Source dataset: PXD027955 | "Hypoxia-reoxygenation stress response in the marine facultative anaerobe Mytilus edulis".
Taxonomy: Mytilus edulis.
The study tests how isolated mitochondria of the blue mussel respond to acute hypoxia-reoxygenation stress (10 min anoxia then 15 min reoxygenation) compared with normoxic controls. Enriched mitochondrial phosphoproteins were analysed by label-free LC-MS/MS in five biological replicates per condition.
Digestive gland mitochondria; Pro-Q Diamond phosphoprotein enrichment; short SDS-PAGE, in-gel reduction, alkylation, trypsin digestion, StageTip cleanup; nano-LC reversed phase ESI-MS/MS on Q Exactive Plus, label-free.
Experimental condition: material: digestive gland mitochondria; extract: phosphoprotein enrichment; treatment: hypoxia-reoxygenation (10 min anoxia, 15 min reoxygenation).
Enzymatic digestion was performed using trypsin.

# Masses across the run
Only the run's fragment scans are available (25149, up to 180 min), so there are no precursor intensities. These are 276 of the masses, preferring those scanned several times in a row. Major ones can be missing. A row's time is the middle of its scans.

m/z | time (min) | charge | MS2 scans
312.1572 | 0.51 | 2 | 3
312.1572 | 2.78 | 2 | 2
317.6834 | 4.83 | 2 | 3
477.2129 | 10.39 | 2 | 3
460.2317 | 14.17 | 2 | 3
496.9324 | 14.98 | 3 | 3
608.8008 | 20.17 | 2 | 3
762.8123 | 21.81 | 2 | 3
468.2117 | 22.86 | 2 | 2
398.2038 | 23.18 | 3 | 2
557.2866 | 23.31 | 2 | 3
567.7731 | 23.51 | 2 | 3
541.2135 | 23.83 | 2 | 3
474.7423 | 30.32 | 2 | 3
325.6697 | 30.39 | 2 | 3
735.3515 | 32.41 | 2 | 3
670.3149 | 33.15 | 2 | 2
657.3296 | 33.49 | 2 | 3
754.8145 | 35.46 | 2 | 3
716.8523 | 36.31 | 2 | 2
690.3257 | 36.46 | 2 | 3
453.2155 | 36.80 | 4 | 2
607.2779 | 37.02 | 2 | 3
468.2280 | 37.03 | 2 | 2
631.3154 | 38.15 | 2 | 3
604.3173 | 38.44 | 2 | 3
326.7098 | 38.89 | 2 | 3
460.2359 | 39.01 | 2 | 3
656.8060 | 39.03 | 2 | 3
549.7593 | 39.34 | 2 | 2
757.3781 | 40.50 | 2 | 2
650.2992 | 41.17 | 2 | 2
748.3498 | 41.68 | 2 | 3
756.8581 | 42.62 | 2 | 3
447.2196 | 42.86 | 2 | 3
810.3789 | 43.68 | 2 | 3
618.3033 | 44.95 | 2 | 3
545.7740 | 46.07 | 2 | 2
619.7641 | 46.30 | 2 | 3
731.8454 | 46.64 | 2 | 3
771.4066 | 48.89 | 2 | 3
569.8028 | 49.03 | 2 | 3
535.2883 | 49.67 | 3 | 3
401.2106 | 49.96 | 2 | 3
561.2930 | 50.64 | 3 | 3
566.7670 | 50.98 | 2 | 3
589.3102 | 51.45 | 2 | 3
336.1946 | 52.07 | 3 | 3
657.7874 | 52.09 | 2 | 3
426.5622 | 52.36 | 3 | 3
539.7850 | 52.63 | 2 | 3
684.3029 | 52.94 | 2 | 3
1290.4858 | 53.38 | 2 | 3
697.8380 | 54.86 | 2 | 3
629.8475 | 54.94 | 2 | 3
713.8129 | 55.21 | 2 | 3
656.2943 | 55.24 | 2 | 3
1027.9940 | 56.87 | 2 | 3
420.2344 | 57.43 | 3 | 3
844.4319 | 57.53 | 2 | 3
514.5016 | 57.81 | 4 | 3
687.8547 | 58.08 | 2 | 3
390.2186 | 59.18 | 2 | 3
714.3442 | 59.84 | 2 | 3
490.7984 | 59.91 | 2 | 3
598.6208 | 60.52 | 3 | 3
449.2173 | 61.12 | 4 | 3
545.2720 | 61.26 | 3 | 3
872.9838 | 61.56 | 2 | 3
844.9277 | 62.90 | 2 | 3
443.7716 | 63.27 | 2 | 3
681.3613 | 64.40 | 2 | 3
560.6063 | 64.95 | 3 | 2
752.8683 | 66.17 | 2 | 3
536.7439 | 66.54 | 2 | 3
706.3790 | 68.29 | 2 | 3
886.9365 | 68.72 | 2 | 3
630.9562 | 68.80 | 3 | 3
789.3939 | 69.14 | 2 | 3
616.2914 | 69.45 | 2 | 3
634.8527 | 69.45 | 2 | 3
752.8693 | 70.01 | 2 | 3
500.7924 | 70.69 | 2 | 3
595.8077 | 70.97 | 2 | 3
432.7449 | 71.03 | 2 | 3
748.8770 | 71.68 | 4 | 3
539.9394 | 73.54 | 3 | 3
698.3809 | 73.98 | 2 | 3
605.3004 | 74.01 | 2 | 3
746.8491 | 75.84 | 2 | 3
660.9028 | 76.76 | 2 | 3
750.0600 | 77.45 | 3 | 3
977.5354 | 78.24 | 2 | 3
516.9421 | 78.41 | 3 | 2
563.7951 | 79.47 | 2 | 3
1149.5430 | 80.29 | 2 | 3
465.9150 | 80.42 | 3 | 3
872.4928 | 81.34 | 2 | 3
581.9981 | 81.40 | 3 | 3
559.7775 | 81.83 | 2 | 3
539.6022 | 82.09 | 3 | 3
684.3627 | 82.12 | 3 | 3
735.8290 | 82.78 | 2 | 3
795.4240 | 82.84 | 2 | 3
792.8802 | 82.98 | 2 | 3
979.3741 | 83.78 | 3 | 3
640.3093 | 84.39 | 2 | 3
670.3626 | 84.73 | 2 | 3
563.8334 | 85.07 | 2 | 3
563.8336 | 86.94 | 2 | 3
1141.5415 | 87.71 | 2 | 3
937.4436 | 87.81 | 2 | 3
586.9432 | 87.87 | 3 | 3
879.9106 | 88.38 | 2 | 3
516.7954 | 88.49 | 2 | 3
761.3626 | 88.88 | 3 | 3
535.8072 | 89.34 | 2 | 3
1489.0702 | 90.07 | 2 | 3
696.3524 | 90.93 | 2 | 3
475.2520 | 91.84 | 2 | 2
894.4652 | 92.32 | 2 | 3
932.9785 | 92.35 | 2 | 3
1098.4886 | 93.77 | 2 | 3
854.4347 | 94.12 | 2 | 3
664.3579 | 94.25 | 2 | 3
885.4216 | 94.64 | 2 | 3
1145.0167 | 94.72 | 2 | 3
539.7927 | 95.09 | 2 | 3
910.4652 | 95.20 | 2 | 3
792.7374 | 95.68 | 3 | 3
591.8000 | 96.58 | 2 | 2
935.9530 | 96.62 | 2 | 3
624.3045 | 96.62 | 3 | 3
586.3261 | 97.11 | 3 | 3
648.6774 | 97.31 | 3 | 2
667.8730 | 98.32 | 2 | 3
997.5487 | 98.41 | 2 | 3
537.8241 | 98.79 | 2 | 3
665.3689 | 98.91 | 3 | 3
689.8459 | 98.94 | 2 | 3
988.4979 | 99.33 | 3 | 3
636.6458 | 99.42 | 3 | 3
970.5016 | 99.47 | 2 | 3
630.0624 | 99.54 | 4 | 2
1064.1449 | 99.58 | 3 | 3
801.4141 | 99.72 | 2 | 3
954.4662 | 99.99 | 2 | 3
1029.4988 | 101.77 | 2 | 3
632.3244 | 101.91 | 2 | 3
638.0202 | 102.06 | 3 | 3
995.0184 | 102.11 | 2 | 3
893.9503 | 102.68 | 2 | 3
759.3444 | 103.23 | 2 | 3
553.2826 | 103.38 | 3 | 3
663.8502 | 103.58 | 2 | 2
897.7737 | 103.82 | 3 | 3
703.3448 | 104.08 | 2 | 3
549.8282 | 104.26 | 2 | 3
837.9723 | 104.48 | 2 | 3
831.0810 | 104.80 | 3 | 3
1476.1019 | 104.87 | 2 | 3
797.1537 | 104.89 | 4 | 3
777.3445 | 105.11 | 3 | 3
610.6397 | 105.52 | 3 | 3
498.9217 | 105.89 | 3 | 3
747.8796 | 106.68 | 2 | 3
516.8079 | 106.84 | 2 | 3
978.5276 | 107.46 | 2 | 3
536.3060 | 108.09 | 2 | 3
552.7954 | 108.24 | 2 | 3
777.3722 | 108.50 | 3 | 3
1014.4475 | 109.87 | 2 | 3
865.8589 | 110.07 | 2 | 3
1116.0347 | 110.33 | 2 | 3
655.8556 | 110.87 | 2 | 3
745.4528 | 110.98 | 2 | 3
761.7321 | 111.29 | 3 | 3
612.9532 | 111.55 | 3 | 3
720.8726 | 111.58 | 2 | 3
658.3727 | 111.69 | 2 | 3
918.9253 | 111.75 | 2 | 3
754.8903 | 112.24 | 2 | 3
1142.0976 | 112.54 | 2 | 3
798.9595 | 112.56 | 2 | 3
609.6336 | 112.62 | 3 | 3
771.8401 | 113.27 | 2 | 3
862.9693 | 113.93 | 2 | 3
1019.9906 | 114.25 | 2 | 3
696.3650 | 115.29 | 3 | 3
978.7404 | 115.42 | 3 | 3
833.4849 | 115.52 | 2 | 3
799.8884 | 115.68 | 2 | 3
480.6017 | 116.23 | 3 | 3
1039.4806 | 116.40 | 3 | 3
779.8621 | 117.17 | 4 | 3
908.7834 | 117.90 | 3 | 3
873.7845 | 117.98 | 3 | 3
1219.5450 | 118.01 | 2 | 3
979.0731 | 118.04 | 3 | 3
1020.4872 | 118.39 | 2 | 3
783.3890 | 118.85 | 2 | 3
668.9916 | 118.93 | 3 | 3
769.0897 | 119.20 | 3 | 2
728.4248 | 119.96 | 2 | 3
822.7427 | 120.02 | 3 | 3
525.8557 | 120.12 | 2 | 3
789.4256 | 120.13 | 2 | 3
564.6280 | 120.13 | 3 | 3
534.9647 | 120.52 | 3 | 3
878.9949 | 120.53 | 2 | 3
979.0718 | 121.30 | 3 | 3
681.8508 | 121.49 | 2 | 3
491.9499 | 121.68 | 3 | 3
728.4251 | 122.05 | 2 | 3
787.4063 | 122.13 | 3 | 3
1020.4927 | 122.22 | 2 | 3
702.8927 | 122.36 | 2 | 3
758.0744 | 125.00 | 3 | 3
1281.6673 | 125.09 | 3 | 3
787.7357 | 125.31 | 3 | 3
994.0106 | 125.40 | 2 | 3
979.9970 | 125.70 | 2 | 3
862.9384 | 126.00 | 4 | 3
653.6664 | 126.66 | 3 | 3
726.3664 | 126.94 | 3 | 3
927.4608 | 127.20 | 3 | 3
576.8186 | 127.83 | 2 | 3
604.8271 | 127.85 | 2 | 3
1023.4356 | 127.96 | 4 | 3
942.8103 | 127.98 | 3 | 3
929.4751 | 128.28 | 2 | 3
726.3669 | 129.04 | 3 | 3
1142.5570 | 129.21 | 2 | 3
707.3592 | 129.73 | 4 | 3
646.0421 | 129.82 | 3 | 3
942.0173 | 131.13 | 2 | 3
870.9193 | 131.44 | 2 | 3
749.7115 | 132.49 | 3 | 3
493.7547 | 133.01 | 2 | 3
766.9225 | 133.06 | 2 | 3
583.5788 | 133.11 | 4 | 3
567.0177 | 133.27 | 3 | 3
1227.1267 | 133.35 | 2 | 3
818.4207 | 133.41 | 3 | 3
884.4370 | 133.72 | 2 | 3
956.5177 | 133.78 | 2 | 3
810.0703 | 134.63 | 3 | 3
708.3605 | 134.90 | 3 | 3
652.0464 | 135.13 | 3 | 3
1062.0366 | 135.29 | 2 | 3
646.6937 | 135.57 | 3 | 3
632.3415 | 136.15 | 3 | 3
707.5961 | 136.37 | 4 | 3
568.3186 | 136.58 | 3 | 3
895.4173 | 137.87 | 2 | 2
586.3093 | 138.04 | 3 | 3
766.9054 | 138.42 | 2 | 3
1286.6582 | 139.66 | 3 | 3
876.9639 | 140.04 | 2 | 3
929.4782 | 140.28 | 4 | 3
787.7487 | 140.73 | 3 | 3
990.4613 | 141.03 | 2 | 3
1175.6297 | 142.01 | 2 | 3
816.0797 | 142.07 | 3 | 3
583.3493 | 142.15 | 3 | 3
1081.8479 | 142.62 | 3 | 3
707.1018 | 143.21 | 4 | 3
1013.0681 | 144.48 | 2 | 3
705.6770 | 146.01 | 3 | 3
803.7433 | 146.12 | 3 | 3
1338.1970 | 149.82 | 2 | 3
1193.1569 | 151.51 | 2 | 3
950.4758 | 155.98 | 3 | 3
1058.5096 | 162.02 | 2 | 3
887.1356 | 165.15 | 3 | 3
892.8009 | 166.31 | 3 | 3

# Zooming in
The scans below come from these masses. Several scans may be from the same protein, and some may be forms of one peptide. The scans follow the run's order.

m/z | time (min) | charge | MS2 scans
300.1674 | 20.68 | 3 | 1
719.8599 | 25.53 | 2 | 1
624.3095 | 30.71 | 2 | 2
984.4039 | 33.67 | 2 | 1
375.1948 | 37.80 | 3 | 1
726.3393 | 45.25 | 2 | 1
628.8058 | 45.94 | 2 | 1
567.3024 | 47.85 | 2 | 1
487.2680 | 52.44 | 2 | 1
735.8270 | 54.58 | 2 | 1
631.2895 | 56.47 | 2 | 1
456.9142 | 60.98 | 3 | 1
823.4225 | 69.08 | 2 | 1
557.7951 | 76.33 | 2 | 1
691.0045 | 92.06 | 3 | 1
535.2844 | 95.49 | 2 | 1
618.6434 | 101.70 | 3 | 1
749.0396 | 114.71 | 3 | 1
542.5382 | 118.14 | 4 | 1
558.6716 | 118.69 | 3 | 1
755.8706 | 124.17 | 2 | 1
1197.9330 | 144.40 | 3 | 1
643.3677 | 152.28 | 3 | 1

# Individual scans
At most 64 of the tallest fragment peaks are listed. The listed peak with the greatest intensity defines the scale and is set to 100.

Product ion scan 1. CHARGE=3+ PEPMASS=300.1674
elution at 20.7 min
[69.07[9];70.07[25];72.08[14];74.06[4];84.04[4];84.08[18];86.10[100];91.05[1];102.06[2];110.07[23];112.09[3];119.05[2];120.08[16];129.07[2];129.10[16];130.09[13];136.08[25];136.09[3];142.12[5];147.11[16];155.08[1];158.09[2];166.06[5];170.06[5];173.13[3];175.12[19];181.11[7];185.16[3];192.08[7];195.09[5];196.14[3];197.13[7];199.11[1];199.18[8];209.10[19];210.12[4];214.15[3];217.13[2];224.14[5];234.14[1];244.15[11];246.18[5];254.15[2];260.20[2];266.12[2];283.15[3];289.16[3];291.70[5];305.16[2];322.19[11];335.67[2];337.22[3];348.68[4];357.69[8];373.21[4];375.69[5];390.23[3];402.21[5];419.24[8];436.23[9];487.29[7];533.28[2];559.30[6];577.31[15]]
Ranking:
#1 IAHGTPFR (secure)
Ions assigned:
- 70.07: imm. P
- 74.06: imm. T
- 86.10: imm. L/I
- 110.07: imm. H
- 112.09: imm. R-NH3
- 120.08: imm. F
- 158.09: y(1)-NH3
- 175.12: y(1)
- 181.11: int(AH-CO)
- 195.09: int(HG)
- 199.11: int(TP)
- 209.10: int(AH)
- 210.12: y(3)++
- 266.12: int(AHG)
- 289.16: b(6)++
- 305.16: y(2)-NH3
- 322.19: b(3)
- 348.68: y(6)-H2O++
- 357.69: y(6)++
- 402.21: y(3)-NH3
- 419.24: y(3)
- 559.30: b(6)-H2O
- 577.31: b(6)

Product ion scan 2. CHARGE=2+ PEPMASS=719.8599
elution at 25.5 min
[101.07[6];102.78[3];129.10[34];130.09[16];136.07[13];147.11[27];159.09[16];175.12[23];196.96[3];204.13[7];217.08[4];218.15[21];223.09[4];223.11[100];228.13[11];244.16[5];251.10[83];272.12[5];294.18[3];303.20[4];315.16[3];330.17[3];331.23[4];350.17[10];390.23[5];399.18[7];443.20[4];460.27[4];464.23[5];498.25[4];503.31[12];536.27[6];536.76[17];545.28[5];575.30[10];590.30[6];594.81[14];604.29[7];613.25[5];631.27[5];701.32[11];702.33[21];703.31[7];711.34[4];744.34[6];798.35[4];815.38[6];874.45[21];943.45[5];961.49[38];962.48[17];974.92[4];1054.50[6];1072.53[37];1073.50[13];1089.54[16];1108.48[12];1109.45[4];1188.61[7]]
Ranking:
#1 SYVQSGNKDELAK (secure)
Ions assigned:
- 101.07: imm. Q
- 129.10: y(1)-H2O
- 130.09: y(1)-NH3
- 136.07: imm. Y
- 147.11: y(1)
- 218.15: y(2)
- 223.11: a(2)
- 228.13: int(VQ)
- 251.10: b(2)
- 315.16: int(VQS)
- 331.23: y(3)
- 350.17: b(3)
- 460.27: y(4)
- 536.27: y(10)-H2O++
- 536.76: y(10)-NH3++
- 545.28: y(10)++
- 575.30: y(5)
- 594.81: y(11)++
- 711.34: p-NH3++
- 874.45: y(8)
- 961.49: y(9)
- 1072.53: y(10)-NH3
- 1089.54: y(10)
- 1108.48: b(10)
- 1188.61: y(11)

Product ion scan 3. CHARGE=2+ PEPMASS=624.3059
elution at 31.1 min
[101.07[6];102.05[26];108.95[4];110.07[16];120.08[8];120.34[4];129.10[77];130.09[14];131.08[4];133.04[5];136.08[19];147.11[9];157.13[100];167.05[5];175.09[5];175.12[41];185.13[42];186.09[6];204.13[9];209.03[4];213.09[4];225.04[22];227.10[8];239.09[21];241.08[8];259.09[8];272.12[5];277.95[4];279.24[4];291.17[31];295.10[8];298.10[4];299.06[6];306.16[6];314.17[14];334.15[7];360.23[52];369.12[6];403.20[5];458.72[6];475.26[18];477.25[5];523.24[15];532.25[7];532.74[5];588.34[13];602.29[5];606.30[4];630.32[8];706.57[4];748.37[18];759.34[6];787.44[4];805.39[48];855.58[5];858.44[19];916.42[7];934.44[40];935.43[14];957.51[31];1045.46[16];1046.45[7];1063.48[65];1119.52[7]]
Ranking:
#1 AIEEGC(+57.02)LDGKR (secure)
Ions assigned:
- 102.05: imm. E
- 133.04: imm. C(cam)
- 157.13: a(2)
- 175.12: y(1)
- 185.13: b(2)
- 241.08: int(EE-H2O)
- 259.09: int(EE)
- 314.17: b(3)
- 360.23: y(3)
- 403.20: y(7)++
- 458.72: y(8)-H2O++
- 475.26: y(4)
- 523.24: y(9)-H2O++
- 532.25: y(9)++
- 588.34: y(5)
- 748.37: y(6)
- 805.39: y(7)
- 916.42: y(8)-H2O
- 934.44: y(8)
- 1045.46: y(9)-H2O
- 1046.45: y(9)-NH3
- 1063.48: y(9)

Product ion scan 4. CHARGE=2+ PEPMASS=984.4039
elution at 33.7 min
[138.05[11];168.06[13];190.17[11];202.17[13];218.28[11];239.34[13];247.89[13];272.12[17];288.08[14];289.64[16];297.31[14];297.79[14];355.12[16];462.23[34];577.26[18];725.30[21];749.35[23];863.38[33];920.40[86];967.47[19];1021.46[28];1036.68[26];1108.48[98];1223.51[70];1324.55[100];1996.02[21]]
Ranking:
#1 VGDEDQTDSTGNATDASER (secure)
Ions assigned:
- 272.12: b(3)
- 462.23: y(4)
- 577.26: y(5)
- 749.35: y(7)
- 863.38: y(8)
- 920.40: y(9)
- 1021.46: y(10)
- 1108.48: y(11)
- 1223.51: y(12)
- 1324.55: y(13)

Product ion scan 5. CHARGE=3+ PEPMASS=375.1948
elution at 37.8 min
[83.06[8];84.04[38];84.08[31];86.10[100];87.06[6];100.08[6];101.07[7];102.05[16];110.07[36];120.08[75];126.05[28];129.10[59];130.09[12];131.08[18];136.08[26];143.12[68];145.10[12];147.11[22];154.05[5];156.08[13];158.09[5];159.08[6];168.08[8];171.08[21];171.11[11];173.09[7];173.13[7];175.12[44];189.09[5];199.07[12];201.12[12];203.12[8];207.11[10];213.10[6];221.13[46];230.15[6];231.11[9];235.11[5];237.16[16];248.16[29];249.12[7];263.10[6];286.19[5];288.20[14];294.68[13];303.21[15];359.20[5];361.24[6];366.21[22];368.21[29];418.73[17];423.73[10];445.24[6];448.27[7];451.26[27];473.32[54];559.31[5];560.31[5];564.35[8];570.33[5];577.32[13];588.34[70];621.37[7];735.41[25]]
Ranking:
#1 ESATFDGIKR (secure)
Ions assigned:
- 84.04: imm. E-H2O
- 84.08: imm. K-NH3
- 86.10: imm. L/I
- 102.05: a(1)
- 120.08: imm. F
- 131.08: int(SA-CO)
- 143.12: int(GI-CO)
- 145.10: int(AT-CO)
- 158.09: y(1)-NH3
- 159.08: int(SA)
- 171.11: int(GI)
- 173.09: int(AT)
- 175.12: y(1)
- 189.09: a(2)
- 199.07: b(2)-H2O
- 221.13: int(TF-CO)
- 231.11: int(TF-H2O)
- 235.11: int(FD-CO)
- 237.16: y(4)++
- 249.12: int(TF)
- 263.10: int(FD)
- 286.19: y(2)-NH3
- 294.68: y(5)++
- 303.21: y(2)
- 359.20: y(6)-H2O++
- 368.21: y(6)++
- 418.73: y(7)++
- 445.24: y(8)-H2O++
- 473.32: y(4)
- 570.33: y(5)-H2O
- 588.34: y(5)
- 735.41: y(6)

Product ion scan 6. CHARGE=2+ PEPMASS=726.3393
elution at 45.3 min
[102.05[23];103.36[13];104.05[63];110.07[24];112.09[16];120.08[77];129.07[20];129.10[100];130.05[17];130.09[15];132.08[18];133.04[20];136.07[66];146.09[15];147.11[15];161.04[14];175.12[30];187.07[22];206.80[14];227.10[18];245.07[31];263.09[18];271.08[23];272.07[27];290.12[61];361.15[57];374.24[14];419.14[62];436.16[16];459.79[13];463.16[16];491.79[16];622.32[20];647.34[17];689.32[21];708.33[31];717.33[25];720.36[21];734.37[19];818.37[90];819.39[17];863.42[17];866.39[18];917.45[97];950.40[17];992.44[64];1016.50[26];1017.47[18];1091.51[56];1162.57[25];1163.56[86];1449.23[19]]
Ranking:
#1 SAMAVEESSGEINK (secure)
Ions assigned:
- 102.05: imm. E
- 104.05: imm. M
- 129.10: y(1)-H2O
- 130.09: y(1)-NH3
- 147.11: y(1)
- 290.12: b(3)
- 361.15: b(4)
- 374.24: y(3)
- 647.34: y(6)
- 717.33: p-H2O++
- 734.37: y(7)
- 863.42: y(8)
- 992.44: y(9)
- 1091.51: y(10)
- 1162.57: y(11)

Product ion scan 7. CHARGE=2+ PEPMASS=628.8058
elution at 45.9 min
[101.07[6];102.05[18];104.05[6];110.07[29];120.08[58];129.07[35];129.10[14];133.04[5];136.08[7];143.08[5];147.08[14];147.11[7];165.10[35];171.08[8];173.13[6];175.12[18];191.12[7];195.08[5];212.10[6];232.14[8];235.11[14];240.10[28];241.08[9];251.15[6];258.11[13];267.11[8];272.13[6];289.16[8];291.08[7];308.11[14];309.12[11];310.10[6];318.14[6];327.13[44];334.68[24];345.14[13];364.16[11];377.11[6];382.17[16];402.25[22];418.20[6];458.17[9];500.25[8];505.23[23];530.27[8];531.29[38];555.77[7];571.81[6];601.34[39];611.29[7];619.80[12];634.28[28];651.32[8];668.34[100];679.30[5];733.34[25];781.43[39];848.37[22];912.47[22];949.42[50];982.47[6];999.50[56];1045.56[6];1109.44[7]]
Ranking:
#1 EQSMIHELNR (secure)
Ions assigned:
- 101.07: imm. Q
- 102.05: a(1)
- 104.05: imm. M
- 110.07: imm. H
- 175.12: y(1)
- 240.10: b(2)-H2O
- 241.08: b(2)-NH3
- 251.15: int(IH)
- 258.11: b(2)
- 267.11: int(HE)
- 272.13: y(2)-NH3
- 289.16: y(2)
- 327.13: b(3)-H2O
- 334.68: y(5)++
- 345.14: b(3)
- 402.25: y(3)
- 458.17: b(4)-H2O
- 500.25: y(8)++
- 531.29: y(4)
- 555.77: y(9)-NH3++
- 619.80: p-H2O++
- 651.32: y(5)-NH3
- 668.34: y(5)
- 781.43: y(6)
- 912.47: y(7)
- 982.47: y(8)-NH3
- 999.50: y(8)
Apparently also in the isolation window: FC(+57.02)TDVESGEGR, 2+, precursor 628.76. Ions: y(2) 232.14, b(2) 308.11, y(4) 418.20, y(5) 505.23, y(6) 634.28, y(7) 733.34, y(8) 848.37, y(9) 949.42

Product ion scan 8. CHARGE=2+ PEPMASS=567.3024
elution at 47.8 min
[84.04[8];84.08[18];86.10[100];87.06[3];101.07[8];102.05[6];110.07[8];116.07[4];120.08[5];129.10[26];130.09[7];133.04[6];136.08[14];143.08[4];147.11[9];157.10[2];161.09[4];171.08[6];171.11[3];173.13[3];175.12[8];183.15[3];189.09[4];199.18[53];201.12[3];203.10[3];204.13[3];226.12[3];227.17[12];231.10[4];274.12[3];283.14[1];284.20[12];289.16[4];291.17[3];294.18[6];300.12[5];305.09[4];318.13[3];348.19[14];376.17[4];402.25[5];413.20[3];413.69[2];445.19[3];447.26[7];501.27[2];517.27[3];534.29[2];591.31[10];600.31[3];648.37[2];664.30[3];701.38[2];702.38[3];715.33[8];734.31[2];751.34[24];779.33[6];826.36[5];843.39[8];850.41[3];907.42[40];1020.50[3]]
Ranking:
#1 IIGVC(+57.02)GSVGSGK (secure)
Ions assigned:
- 84.08: imm. K-NH3
- 86.10: imm. L/I
- 129.10: y(1)-H2O
- 130.09: y(1)-NH3
- 133.04: imm. C(cam)
- 147.11: y(1)
- 157.10: int(GV)
- 171.11: int(IG)
- 199.18: a(2)
- 204.13: y(2)
- 227.17: b(2)
- 284.20: b(3)
- 291.17: y(3)
- 305.09: int(C(+57.02)GS)
- 348.19: y(4)
- 376.17: y(8)++
- 447.26: y(5)
- 534.29: y(6)
- 591.31: y(7)
- 600.31: b(6)
- 734.31: y(8)-NH3
- 751.34: y(8)
- 850.41: y(9)
- 907.42: y(10)
- 1020.50: y(11)

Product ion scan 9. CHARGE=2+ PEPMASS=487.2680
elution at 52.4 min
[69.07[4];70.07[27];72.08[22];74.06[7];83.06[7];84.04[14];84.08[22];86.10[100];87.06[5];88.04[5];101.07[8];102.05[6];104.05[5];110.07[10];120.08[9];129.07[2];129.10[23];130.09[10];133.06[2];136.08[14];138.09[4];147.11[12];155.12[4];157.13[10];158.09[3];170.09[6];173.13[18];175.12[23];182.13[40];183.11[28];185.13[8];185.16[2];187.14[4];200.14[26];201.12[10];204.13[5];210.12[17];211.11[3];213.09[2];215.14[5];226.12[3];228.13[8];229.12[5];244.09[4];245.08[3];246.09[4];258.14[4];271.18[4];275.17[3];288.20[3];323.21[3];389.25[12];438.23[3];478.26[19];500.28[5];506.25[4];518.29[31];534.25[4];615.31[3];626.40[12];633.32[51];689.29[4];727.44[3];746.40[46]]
Ranking:
#1 QVIDETLR (secure)
Ions assigned:
- 72.08: imm. V
- 74.06: imm. T
- 84.04: imm. E-H2O
- 86.10: imm. L/I
- 88.04: imm. D
- 101.07: a(1)
- 102.05: imm. E
- 158.09: y(1)-NH3
- 175.12: y(1)
- 187.14: int(TL-CO)
- 200.14: a(2)
- 201.12: int(ID-CO)
- 210.12: b(2)-H2O
- 211.11: b(2)-NH3
- 215.14: int(TL)
- 228.13: b(2)
- 229.12: int(ID)
- 245.08: int(DE)
- 271.18: y(2)-NH3
- 288.20: y(2)
- 323.21: b(3)-H2O
- 389.25: y(3)
- 438.23: b(4)-H2O
- 478.26: p-H2O++
- 500.28: y(4)-H2O
- 518.29: y(4)
- 615.31: y(5)-H2O
- 633.32: y(5)
- 746.40: y(6)

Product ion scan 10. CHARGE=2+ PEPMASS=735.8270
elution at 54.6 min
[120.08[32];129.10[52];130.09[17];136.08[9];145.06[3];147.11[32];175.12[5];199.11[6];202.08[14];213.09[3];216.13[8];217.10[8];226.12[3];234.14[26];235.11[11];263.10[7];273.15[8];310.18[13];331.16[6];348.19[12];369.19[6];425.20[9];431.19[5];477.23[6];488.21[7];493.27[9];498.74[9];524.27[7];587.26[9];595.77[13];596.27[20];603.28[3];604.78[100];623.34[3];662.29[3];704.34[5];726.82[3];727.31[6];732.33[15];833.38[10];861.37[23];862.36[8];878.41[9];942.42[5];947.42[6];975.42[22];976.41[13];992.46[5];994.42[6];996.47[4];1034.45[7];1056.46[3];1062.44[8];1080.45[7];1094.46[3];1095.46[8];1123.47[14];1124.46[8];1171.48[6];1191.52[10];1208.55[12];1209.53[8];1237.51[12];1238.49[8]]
Ranking:
#1 FDPDRFSEENSK (secure)
Ions assigned:
- 120.08: imm. F
- 129.10: y(1)-H2O
- 130.09: y(1)-NH3
- 147.11: y(1)
- 213.09: int(DP)
- 216.13: y(2)-H2O
- 234.14: y(2)
- 235.11: a(2)
- 263.10: b(2)
- 331.16: y(3)-NH3
- 348.19: y(3)
- 369.19: int(PDR)
- 477.23: y(4)
- 498.74: y(8)++
- 595.77: y(10)-H2O++
- 596.27: y(10)-NH3++
- 604.78: y(10)++
- 662.29: y(11)++
- 726.82: p-H2O++
- 727.31: p-NH3++
- 732.33: int(PDRFSE)
- 976.41: b(8)-H2O
- 994.42: b(8)
- 996.47: y(8)
- 1094.46: y(9)-NH3
- 1095.46: a(9)
- 1123.47: b(9)
- 1191.52: y(10)-NH3
- 1208.55: y(10)
- 1237.51: b(10)
Apparently also in the isolation window: SGGVDNGM(+15.99)DVVDYK, 2+, precursor 736.32. Ions: b(2) 145.06, b(3) 202.08, y(2) 310.18, y(3) 425.20, y(4) 524.27, y(5) 623.34, y(8) 942.42, y(9) 1056.46, y(10) 1171.48

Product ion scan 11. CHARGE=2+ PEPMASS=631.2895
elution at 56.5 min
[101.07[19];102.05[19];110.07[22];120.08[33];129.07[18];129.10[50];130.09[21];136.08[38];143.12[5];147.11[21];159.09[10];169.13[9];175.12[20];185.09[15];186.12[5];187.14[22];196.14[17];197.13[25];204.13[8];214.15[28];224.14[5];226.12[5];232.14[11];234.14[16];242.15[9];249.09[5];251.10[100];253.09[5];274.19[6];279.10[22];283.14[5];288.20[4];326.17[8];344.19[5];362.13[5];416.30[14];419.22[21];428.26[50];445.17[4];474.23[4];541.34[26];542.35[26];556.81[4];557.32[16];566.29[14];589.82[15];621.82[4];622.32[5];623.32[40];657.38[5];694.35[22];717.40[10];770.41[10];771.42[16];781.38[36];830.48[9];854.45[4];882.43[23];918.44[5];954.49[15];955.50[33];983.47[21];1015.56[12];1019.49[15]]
Ranking:
#1 DYTTSAGFGQSK (secure)
Ions assigned:
- 101.07: imm. Q
- 120.08: imm. F
- 129.10: y(1)-H2O
- 130.09: y(1)-NH3
- 136.08: imm. Y
- 147.11: y(1)
- 234.14: y(2)
- 251.10: a(2)
- 279.10: b(2)
- 344.19: y(3)-H2O
- 362.13: b(3)-H2O
- 419.22: y(4)
- 566.29: y(5)
- 623.32: y(6)
- 694.35: y(7)
- 781.38: y(8)
- 882.43: y(9)
- 983.47: y(10)

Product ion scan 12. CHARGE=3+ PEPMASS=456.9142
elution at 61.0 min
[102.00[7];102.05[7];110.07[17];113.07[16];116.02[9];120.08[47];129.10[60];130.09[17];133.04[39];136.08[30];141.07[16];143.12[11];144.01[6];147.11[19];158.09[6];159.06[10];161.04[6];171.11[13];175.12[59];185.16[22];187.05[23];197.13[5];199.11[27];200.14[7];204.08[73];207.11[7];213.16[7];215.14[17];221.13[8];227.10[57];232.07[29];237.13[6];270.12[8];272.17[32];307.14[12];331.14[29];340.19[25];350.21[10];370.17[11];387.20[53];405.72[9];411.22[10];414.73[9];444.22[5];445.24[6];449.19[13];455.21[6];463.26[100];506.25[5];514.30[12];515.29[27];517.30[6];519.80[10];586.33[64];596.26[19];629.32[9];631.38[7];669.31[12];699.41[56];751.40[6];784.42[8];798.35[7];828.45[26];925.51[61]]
Ranking:
#1 C(+57.02)AVLPEIAKPDR (secure)
Ions assigned:
- 102.05: imm. E
- 133.04: a(1)
- 143.12: int(AV-CO)
- 158.09: y(1)-NH3
- 171.11: int(AV)
- 175.12: y(1)
- 185.16: int(VL-CO)
- 199.11: int(PE-CO)
- 200.14: int(AK)
- 204.08: a(2)
- 213.16: int(VL)
- 227.10: int(PE)
- 232.07: b(2)
- 331.14: b(3)
- 340.19: int(LPE)
- 350.21: y(6)++
- 370.17: y(3)-NH3
- 387.20: y(3)
- 405.72: y(7)-H2O++
- 411.22: int(PEIA)
- 414.73: y(7)++
- 444.22: b(4)
- 463.26: y(8)++
- 515.29: y(4)
- 519.80: y(9)++
- 586.33: y(5)
- 699.41: y(6)
- 828.45: y(7)
- 925.51: y(8)

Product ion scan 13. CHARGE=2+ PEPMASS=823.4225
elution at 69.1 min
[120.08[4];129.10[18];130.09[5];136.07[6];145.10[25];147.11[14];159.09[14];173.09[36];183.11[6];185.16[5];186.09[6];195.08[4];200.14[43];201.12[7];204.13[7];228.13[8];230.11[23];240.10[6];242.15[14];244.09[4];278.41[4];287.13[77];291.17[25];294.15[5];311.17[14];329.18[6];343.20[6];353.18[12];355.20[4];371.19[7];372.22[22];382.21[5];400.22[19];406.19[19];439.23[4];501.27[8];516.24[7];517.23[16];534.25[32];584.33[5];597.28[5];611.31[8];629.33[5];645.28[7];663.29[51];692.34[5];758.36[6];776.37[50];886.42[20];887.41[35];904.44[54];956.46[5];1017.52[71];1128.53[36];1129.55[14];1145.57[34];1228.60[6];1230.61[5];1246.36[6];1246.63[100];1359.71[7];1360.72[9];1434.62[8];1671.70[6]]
Ranking:
#1 TANITQIQLEQDSGK (secure)
Ions assigned:
- 129.10: y(1)-H2O
- 130.09: y(1)-NH3
- 145.10: a(2)
- 147.11: y(1)
- 173.09: b(2)
- 186.09: int(AN)
- 200.14: int(NI-CO)
- 204.13: y(2)
- 228.13: int(NI)
- 230.11: int(TQ)
- 242.15: int(QI)
- 244.09: int(QD)
- 287.13: b(3)
- 291.17: y(3)
- 311.17: int(NIT-H2O)
- 329.18: int(NIT)
- 343.20: int(ITQ)
- 353.18: int(QLE-H2O)
- 371.19: int(QLE)
- 372.22: a(4)
- 382.21: b(4)-H2O
- 400.22: b(4)
- 406.19: y(4)
- 501.27: b(5)
- 516.24: y(5)-H2O
- 517.23: y(5)-NH3
- 534.25: y(5)
- 611.31: b(6)-H2O
- 629.33: b(6)
- 645.28: y(6)-H2O
- 663.29: y(6)
- 758.36: y(7)-H2O
- 776.37: y(7)
- 886.42: y(8)-H2O
- 887.41: y(8)-NH3
- 904.44: y(8)
- 1017.52: y(9)
- 1145.57: y(10)
- 1228.60: y(11)-H2O
- 1246.63: y(11)
- 1359.71: y(12)
- 1360.72: y(12) M+1

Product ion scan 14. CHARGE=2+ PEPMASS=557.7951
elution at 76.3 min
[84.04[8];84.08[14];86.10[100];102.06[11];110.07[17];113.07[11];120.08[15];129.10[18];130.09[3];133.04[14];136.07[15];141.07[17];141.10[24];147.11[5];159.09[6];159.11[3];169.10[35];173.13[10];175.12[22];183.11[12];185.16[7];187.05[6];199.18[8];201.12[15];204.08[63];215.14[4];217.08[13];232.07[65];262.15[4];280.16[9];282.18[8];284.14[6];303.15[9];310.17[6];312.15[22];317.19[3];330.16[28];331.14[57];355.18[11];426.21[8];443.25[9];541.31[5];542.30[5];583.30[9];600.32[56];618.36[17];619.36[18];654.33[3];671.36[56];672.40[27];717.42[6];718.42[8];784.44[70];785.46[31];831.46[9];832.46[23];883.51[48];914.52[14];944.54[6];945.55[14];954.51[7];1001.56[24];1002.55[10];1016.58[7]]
Ranking:
#1 C(+57.02)AVIAPWAAR (secure)
Ions assigned:
- 86.10: imm. L/I
- 133.04: a(1)
- 141.10: int(AP-CO)
- 159.09: imm. W
- 169.10: int(AP)
- 175.12: y(1)
- 204.08: a(2)
- 232.07: b(2)
- 282.18: int(IAP)
- 284.14: int(PW)
- 303.15: a(3)
- 317.19: y(3)
- 331.14: b(3)
- 355.18: int(APW)
- 426.21: b(4)-H2O
- 583.30: y(5)-NH3
- 600.32: y(5)
- 654.33: y(6)-NH3
- 671.36: y(6)
- 784.44: y(7)
- 883.51: y(8)

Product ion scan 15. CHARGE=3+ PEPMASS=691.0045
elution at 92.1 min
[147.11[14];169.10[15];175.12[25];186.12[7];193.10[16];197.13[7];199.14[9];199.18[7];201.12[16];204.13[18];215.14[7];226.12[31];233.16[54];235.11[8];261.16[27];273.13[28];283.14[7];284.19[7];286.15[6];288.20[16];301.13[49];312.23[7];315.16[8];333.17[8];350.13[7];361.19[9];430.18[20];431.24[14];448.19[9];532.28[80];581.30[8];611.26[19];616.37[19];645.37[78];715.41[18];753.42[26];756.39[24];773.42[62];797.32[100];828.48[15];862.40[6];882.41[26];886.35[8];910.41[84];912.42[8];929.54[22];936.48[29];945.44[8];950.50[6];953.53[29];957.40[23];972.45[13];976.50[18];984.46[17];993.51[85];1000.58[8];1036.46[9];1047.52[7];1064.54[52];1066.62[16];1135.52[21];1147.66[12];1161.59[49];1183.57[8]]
Ranking:
#1 HYFYADLPAGYQITQQR (secure)
Ions assigned:
- 169.10: int(PA)
- 175.12: y(1)
- 197.13: int(IT-H2O)
- 215.14: int(IT)
- 226.12: int(PAG)
- 235.11: int(YA)
- 273.13: a(2)
- 286.15: y(2)-NH3
- 301.13: b(2)
- 350.13: int(YAD)
- 430.18: b(3)-H2O
- 431.24: y(3)
- 448.19: b(3)
- 532.28: y(4)
- 581.30: y(10)++
- 611.26: b(4)
- 645.37: y(5)
- 756.39: y(6)-NH3
- 773.42: y(6)
- 797.32: b(6)
- 882.41: a(7)
- 910.41: b(7)
- 936.48: y(7)
- 993.51: y(8)
- 1047.52: y(9)-NH3
- 1064.54: y(9)
- 1135.52: b(10)
- 1161.59: y(10)

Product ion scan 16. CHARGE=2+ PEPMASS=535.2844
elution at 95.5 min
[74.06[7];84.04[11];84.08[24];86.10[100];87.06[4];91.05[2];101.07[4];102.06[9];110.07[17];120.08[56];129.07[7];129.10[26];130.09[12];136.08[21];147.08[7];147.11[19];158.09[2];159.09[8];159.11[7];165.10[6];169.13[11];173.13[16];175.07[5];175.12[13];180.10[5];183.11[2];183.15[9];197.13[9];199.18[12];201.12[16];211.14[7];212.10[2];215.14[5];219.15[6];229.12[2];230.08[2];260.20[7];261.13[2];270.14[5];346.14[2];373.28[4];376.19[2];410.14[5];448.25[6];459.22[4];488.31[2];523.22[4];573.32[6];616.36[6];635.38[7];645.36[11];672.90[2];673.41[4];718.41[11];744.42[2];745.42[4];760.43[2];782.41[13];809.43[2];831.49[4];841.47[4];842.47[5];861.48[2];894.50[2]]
Ranking:
#1 SSIM(+15.99)FDLLK (secure)
Ions assigned:
- 84.08: imm. K-NH3
- 86.10: imm. L/I
- 120.08: imm. F
- 129.10: y(1)-H2O
- 130.09: y(1)-NH3
- 147.08: a(2)
- 147.11: y(1)
- 173.13: int(SI-CO)
- 175.07: b(2)
- 183.11: int(SI-H2O)
- 201.12: int(SI)
- 229.12: int(DL)
- 260.20: y(2)
- 261.13: int(IM(+15.99))
- 270.14: b(3)-H2O
- 373.28: y(3)
- 410.14: int(M(+15.99)FD)
- 448.25: y(7)++
- 488.31: y(4)
- 523.22: int(IM(+15.99)FD)
- 635.38: y(5)
- 718.41: y(6)-CH4SO
- 782.41: y(6)
- 831.49: y(7)-CH4SO

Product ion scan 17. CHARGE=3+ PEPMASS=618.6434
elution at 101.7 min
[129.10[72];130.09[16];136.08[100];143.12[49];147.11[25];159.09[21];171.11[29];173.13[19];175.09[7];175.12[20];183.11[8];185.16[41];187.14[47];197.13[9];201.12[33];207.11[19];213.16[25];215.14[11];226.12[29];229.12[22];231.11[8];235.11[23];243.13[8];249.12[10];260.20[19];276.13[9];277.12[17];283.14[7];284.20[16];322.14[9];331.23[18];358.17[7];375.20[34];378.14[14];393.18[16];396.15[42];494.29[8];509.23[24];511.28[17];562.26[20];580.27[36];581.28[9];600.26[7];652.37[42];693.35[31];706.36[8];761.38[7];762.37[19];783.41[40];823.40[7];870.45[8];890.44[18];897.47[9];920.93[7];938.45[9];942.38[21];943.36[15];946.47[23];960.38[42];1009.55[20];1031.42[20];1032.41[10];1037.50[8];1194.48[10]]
Ranking:
#1 EEHIALSQYMSAYALK (secure)
Ions assigned:
- 129.10: y(1)-H2O
- 130.09: y(1)-NH3
- 136.08: imm. Y
- 147.11: y(1)
- 260.20: y(2)
- 322.14: int(SAY)
- 331.23: y(3)
- 378.14: b(3)-H2O
- 393.18: int(SAYA)
- 396.15: b(3)
- 494.29: y(4)
- 509.23: b(4)
- 562.26: b(5)-H2O
- 580.27: b(5)
- 581.28: y(10)++
- 652.37: y(6)
- 693.35: b(6)
- 762.37: b(7)-H2O
- 783.41: y(7)
- 890.44: b(8)-H2O
- 946.47: y(8)

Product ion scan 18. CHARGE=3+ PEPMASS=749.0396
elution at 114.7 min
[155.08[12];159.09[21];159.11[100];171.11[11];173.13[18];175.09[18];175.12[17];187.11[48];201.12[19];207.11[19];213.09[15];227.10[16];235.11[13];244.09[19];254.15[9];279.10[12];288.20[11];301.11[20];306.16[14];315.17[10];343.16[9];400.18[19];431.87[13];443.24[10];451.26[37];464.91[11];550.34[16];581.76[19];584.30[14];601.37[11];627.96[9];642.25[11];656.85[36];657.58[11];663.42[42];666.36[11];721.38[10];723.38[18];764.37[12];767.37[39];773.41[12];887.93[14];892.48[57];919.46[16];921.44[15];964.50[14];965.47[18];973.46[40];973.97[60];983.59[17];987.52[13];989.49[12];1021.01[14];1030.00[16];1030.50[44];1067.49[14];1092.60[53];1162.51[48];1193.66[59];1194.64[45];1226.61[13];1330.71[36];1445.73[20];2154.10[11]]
Ranking:
#1 SVLGNDDVDHTSINDLVYLR (secure)
Ions assigned:
- 159.11: a(2)
- 171.11: int(LG)
- 173.13: int(SI-CO)
- 175.12: y(1)
- 187.11: b(2)
- 201.12: int(SI)
- 288.20: y(2)
- 315.17: int(SIN)
- 343.16: int(IND)
- 400.18: int(LGND)
- 451.26: y(3)
- 550.34: y(4)
- 656.85: y(11)-H2O++
- 663.42: y(5)
- 723.38: y(12)++
- 887.93: y(15)++
- 892.48: y(7)
- 973.46: y(17)++
- 1021.01: y(18)-H2O++
- 1030.00: y(18)++
- 1092.60: y(9)
- 1193.66: y(10)
- 1330.71: y(11)
- 1445.73: y(12)

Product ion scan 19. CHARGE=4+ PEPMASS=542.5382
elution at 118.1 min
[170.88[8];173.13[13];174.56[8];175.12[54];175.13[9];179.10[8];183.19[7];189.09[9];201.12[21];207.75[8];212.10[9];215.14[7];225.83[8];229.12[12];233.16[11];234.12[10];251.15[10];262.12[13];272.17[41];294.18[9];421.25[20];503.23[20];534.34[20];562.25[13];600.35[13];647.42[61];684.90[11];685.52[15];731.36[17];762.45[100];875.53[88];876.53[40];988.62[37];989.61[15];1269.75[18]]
Ranking:
#1 LSEM(+15.99)GQHVGSHLLDLLFVR (secure)
Ions assigned:
- 173.13: a(2)
- 175.12: y(1)
- 201.12: b(2)
- 229.12: int(LD)
- 251.15: int(HL)
- 421.25: y(3)
- 534.34: y(4)
- 647.42: y(5)
- 684.90: y(12)++
- 762.45: y(6)
- 875.53: y(7)
- 988.62: y(8)

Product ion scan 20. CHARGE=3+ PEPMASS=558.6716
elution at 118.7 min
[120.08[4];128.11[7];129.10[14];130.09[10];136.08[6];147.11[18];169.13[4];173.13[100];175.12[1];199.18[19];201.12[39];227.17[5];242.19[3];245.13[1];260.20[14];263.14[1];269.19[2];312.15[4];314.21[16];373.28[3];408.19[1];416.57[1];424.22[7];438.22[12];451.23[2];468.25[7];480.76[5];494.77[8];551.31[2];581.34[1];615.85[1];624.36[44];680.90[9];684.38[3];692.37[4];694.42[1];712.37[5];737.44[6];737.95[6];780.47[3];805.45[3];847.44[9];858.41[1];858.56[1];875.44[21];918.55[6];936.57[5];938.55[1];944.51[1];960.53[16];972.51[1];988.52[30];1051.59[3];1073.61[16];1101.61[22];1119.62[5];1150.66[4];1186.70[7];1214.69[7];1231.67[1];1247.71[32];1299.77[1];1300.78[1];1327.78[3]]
Ranking:
#1 SILLPVDRPFYLLK (secure)
Ions assigned:
- 120.08: imm. F
- 129.10: y(1)-H2O
- 130.09: y(1)-NH3
- 136.08: imm. Y
- 147.11: y(1)
- 173.13: a(2)
- 199.18: int(IL-CO)
- 201.12: b(2)
- 227.17: int(IL)
- 242.19: y(2)-H2O
- 245.13: int(PF)
- 260.20: y(2)
- 312.15: int(PVD)
- 314.21: b(3)
- 373.28: y(3)
- 424.22: int(FYL)
- 468.25: int(PVDR)
- 615.85: y(10)-NH3++
- 624.36: y(10)++
- 680.90: y(11)++
- 712.37: int(PVDRPF)
- 737.44: y(12)++
- 737.95: y(12)++ M+1
- 780.47: y(6)
- 936.57: y(7)
- 1051.59: y(8)
- 1150.66: y(9)
- 1247.71: y(10)

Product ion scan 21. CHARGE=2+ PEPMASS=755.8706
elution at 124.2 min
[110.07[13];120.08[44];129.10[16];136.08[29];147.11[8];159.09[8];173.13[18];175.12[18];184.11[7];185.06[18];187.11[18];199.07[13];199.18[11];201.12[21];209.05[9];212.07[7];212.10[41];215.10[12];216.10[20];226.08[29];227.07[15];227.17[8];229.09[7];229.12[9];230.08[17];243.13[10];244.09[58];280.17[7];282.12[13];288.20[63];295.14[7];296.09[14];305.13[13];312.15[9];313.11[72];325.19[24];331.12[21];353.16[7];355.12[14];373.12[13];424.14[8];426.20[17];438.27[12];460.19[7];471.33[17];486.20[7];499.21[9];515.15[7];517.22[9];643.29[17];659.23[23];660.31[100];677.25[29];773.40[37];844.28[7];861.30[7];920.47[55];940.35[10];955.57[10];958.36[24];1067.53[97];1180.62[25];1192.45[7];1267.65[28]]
Ranking:
#1 NESIFFIPC(+57.02)DLR (secure)
Ions assigned:
- 120.08: imm. F
- 173.13: int(SI-CO)
- 175.12: y(1)
- 201.12: int(SI)
- 216.10: a(2)
- 226.08: b(2)-H2O
- 227.07: b(2)-NH3
- 229.12: int(DL)
- 244.09: b(2)
- 288.20: y(2)
- 295.14: int(FF)
- 313.11: b(3)-H2O
- 331.12: b(3)
- 373.12: int(PC(+57.02)D)
- 426.20: b(4)-H2O
- 486.20: int(IPC(+57.02)D)
- 643.29: y(5)-NH3
- 660.31: y(5)
- 773.40: y(6)
- 920.47: y(7)
- 1067.53: y(8)
- 1180.62: y(9)
- 1267.65: y(10)

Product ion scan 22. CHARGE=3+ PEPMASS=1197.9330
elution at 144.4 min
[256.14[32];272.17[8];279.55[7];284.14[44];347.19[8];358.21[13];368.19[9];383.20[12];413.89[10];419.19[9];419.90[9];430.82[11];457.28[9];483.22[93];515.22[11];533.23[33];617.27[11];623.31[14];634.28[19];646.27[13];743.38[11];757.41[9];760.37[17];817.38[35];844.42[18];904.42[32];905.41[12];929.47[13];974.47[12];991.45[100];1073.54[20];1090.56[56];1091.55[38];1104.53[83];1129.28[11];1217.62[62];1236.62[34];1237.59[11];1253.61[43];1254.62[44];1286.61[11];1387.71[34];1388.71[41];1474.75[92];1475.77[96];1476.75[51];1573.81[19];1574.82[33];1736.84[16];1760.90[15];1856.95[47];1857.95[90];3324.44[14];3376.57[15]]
Ranking:
#1 TPYGNTPIFVYPAAQDPWVSGILISSGHFEAEK (secure)
Ions assigned:
- 256.14: int(PW-CO)
- 284.14: int(PW)
- 347.19: y(3)
- 358.21: int(PIF)
- 368.19: int(PAAQ)
- 419.19: b(4)
- 483.22: int(PAAQD)
- 515.22: b(5)-H2O
- 533.23: b(5)
- 617.27: b(6)-NH3
- 623.31: y(5)
- 634.28: b(6)
- 760.37: y(6)
- 817.38: y(7)
- 844.42: b(8)
- 904.42: y(8)
- 974.47: b(9)-NH3
- 991.45: y(9)
- 1073.54: b(10)-NH3
- 1090.56: b(10)
- 1104.53: y(10)
- 1217.62: y(11)
- 1253.61: b(11)
- 1254.62: b(11) M+1
- 1387.71: y(13)
- 1388.71: y(13) M+1
- 1474.75: y(14)
- 1476.75: b(28)-NH3++
- 1573.81: y(15)
- 1574.82: y(15) M+1
- 1736.84: y(32)-H2O++
- 1856.95: y(17)
- 1857.95: y(17) M+1

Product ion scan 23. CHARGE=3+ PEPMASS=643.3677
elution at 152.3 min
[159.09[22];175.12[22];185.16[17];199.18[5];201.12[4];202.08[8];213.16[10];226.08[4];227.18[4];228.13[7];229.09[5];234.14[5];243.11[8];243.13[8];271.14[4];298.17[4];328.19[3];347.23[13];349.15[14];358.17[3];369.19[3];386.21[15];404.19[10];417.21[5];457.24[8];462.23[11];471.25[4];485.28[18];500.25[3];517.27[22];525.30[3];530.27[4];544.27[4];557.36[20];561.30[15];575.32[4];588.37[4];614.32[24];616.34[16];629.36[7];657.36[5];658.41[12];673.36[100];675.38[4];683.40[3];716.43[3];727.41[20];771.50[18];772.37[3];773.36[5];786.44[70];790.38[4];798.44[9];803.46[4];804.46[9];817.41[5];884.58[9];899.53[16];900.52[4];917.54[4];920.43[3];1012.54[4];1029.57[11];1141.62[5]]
Ranking:
#1 LVSNFIINQLLGVLNDR (secure)
Ions assigned:
- 175.12: y(1)
- 185.16: a(2)
- 199.18: int(II-CO)
- 202.08: int(SN)
- 213.16: b(2)
- 227.18: int(II)
- 228.13: int(IN)
- 243.11: int(NQ)
- 349.15: int(SNF)
- 404.19: y(3)
- 462.23: int(SNFI)
- 500.25: y(4)-NH3
- 517.27: y(4)
- 544.27: b(5)-NH3
- 561.30: b(5)
- 616.34: y(5)
- 657.36: b(6)-NH3
- 673.36: y(6)
- 786.44: y(7)
- 899.53: y(8)
- 1012.54: b(9)-NH3
- 1029.57: b(9)
- 1141.62: y(10)
Apparently also in the isolation window: QLSFAENFALSGAAAVISK, 3+, precursor 642.01. Ions: y(2) 234.14, y(3) 347.23, y(6) 588.37, y(8) 716.43, y(9) 803.46

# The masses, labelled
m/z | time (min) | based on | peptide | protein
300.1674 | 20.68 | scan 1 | IAHGTPFR | SpeB (A0A8S3SEB4)
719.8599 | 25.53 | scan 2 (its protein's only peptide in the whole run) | SYVQSGNKDELAK | alpha-1,2-Mannosidase (A0A8S3U5K1) (rests on one peptide)
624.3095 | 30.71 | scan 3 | AIEEGC(+57.02)LDGKR | SpeB (A0A8S3SEB4)
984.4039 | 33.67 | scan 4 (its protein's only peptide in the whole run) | VGDEDQTDSTGNATDASER | Potassium channel subfamily T member 2 (A0A8S3QQX7) (rests on one peptide)
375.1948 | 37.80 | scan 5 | ESATFDGIKR | PXMP2 (A0A8S3SZI8)
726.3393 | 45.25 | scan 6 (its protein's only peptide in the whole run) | SAMAVEESSGEINK | Uncharacterized protein (A0A8S3RST5) (rests on one peptide)
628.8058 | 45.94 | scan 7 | EQSMIHELNR | SEC61A (A0A8S3R770)
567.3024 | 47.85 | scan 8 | IIGVC(+57.02)GSVGSGK | ATP-binding cassette sub-family C member 5 (A0A8S3RPR9)
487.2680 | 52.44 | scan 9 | QVIDETLR | CYP20A (A0A8S3RXN7)
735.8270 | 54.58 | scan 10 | FDPDRFSEENSK | CYP20A (A0A8S3RXN7)
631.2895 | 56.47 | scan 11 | DYTTSAGFGQSK | RDH13 (A0A8S3VAZ7)
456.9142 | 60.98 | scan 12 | C(+57.02)AVLPEIAKPDR | SEC61A (A0A8S3R770)
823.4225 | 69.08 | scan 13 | TANITQIQLEQDSGK | Glutamyl-tRNA(Gln) amidotransferase subunit B, mitochondrial (A0A8S3UUA2)
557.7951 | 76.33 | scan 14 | C(+57.02)AVIAPWAAR | CYP20A (A0A8S3RXN7)
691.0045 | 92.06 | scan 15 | HYFYADLPAGYQITQQR | Glutamyl-tRNA(Gln) amidotransferase subunit B, mitochondrial (A0A8S3UUA2)
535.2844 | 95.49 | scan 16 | SSIM(+15.99)FDLLK | Methyltransferase FkbM domain-containing protein (A0A8S3URS7)
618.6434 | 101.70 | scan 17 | EEHIALSQYMSAYALK | CYP20A (A0A8S3RXN7)
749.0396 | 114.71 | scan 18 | SVLGNDDVDHTSINDLVYLR | CYP20A (A0A8S3RXN7)
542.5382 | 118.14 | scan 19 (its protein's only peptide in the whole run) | LSEM(+15.99)GQHVGSHLLDLLFVR | Trafficking protein particle complex subunit 5 (A0A8S3QTW2) (rests on one peptide)
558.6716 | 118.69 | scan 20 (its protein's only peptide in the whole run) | SILLPVDRPFYLLK | MACPF domain-containing protein (A0A8S3TEP1) (rests on one peptide)
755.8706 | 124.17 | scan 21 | NESIFFIPC(+57.02)DLR | RDH13 (A0A8S3VAZ7)
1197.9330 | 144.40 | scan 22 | TPYGNTPIFVYPAAQDPWVSGILISSGHFEAEK | Methyltransferase FkbM domain-containing protein (A0A8S3URS7)
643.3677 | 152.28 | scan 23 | LVSNFIINQLLGVLNDR | Glutamyl-tRNA(Gln) amidotransferase subunit B, mitochondrial (A0A8S3UUA2)

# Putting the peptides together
- Scans 1 and 3: 2 peptides of SpeB (MEDL_32704, A0A8S3SEB4). These scans cover residues 165-172 and 174-184 of its 318 residues.
- Scans 7 and 12: 2 peptides of SEC61A (MEDL_19466, A0A8S3R770). These scans cover residues 13-24 and 406-415 of its 476 residues.
- Scans 9, 10, 14, 17 and 18: 5 peptides of CYP20A (MEDL_27626, A0A8S3RXN7). These scans cover residues 161-176, 311-348 and 387-398 of its 468 residues.
- Scans 11 and 21: 2 peptides of RDH13 (MEDL_62966, A0A8S3VAZ7). These scans cover residues 102-113 and 206-217 of its 339 residues.
- Scans 13, 15 and 23: 3 peptides of Glutamyl-tRNA(Gln) amidotransferase subunit B, mitochondrial (MEDL_56748, A0A8S3UUA2). These scans cover residues 114-130, 153-167 and 378-394 of its 515 residues.
- Scans 16 and 22: 2 peptides of Methyltransferase FkbM domain-containing protein (MEDL_57138, A0A8S3URS7). These scans cover residues 89-130 of its 338 residues.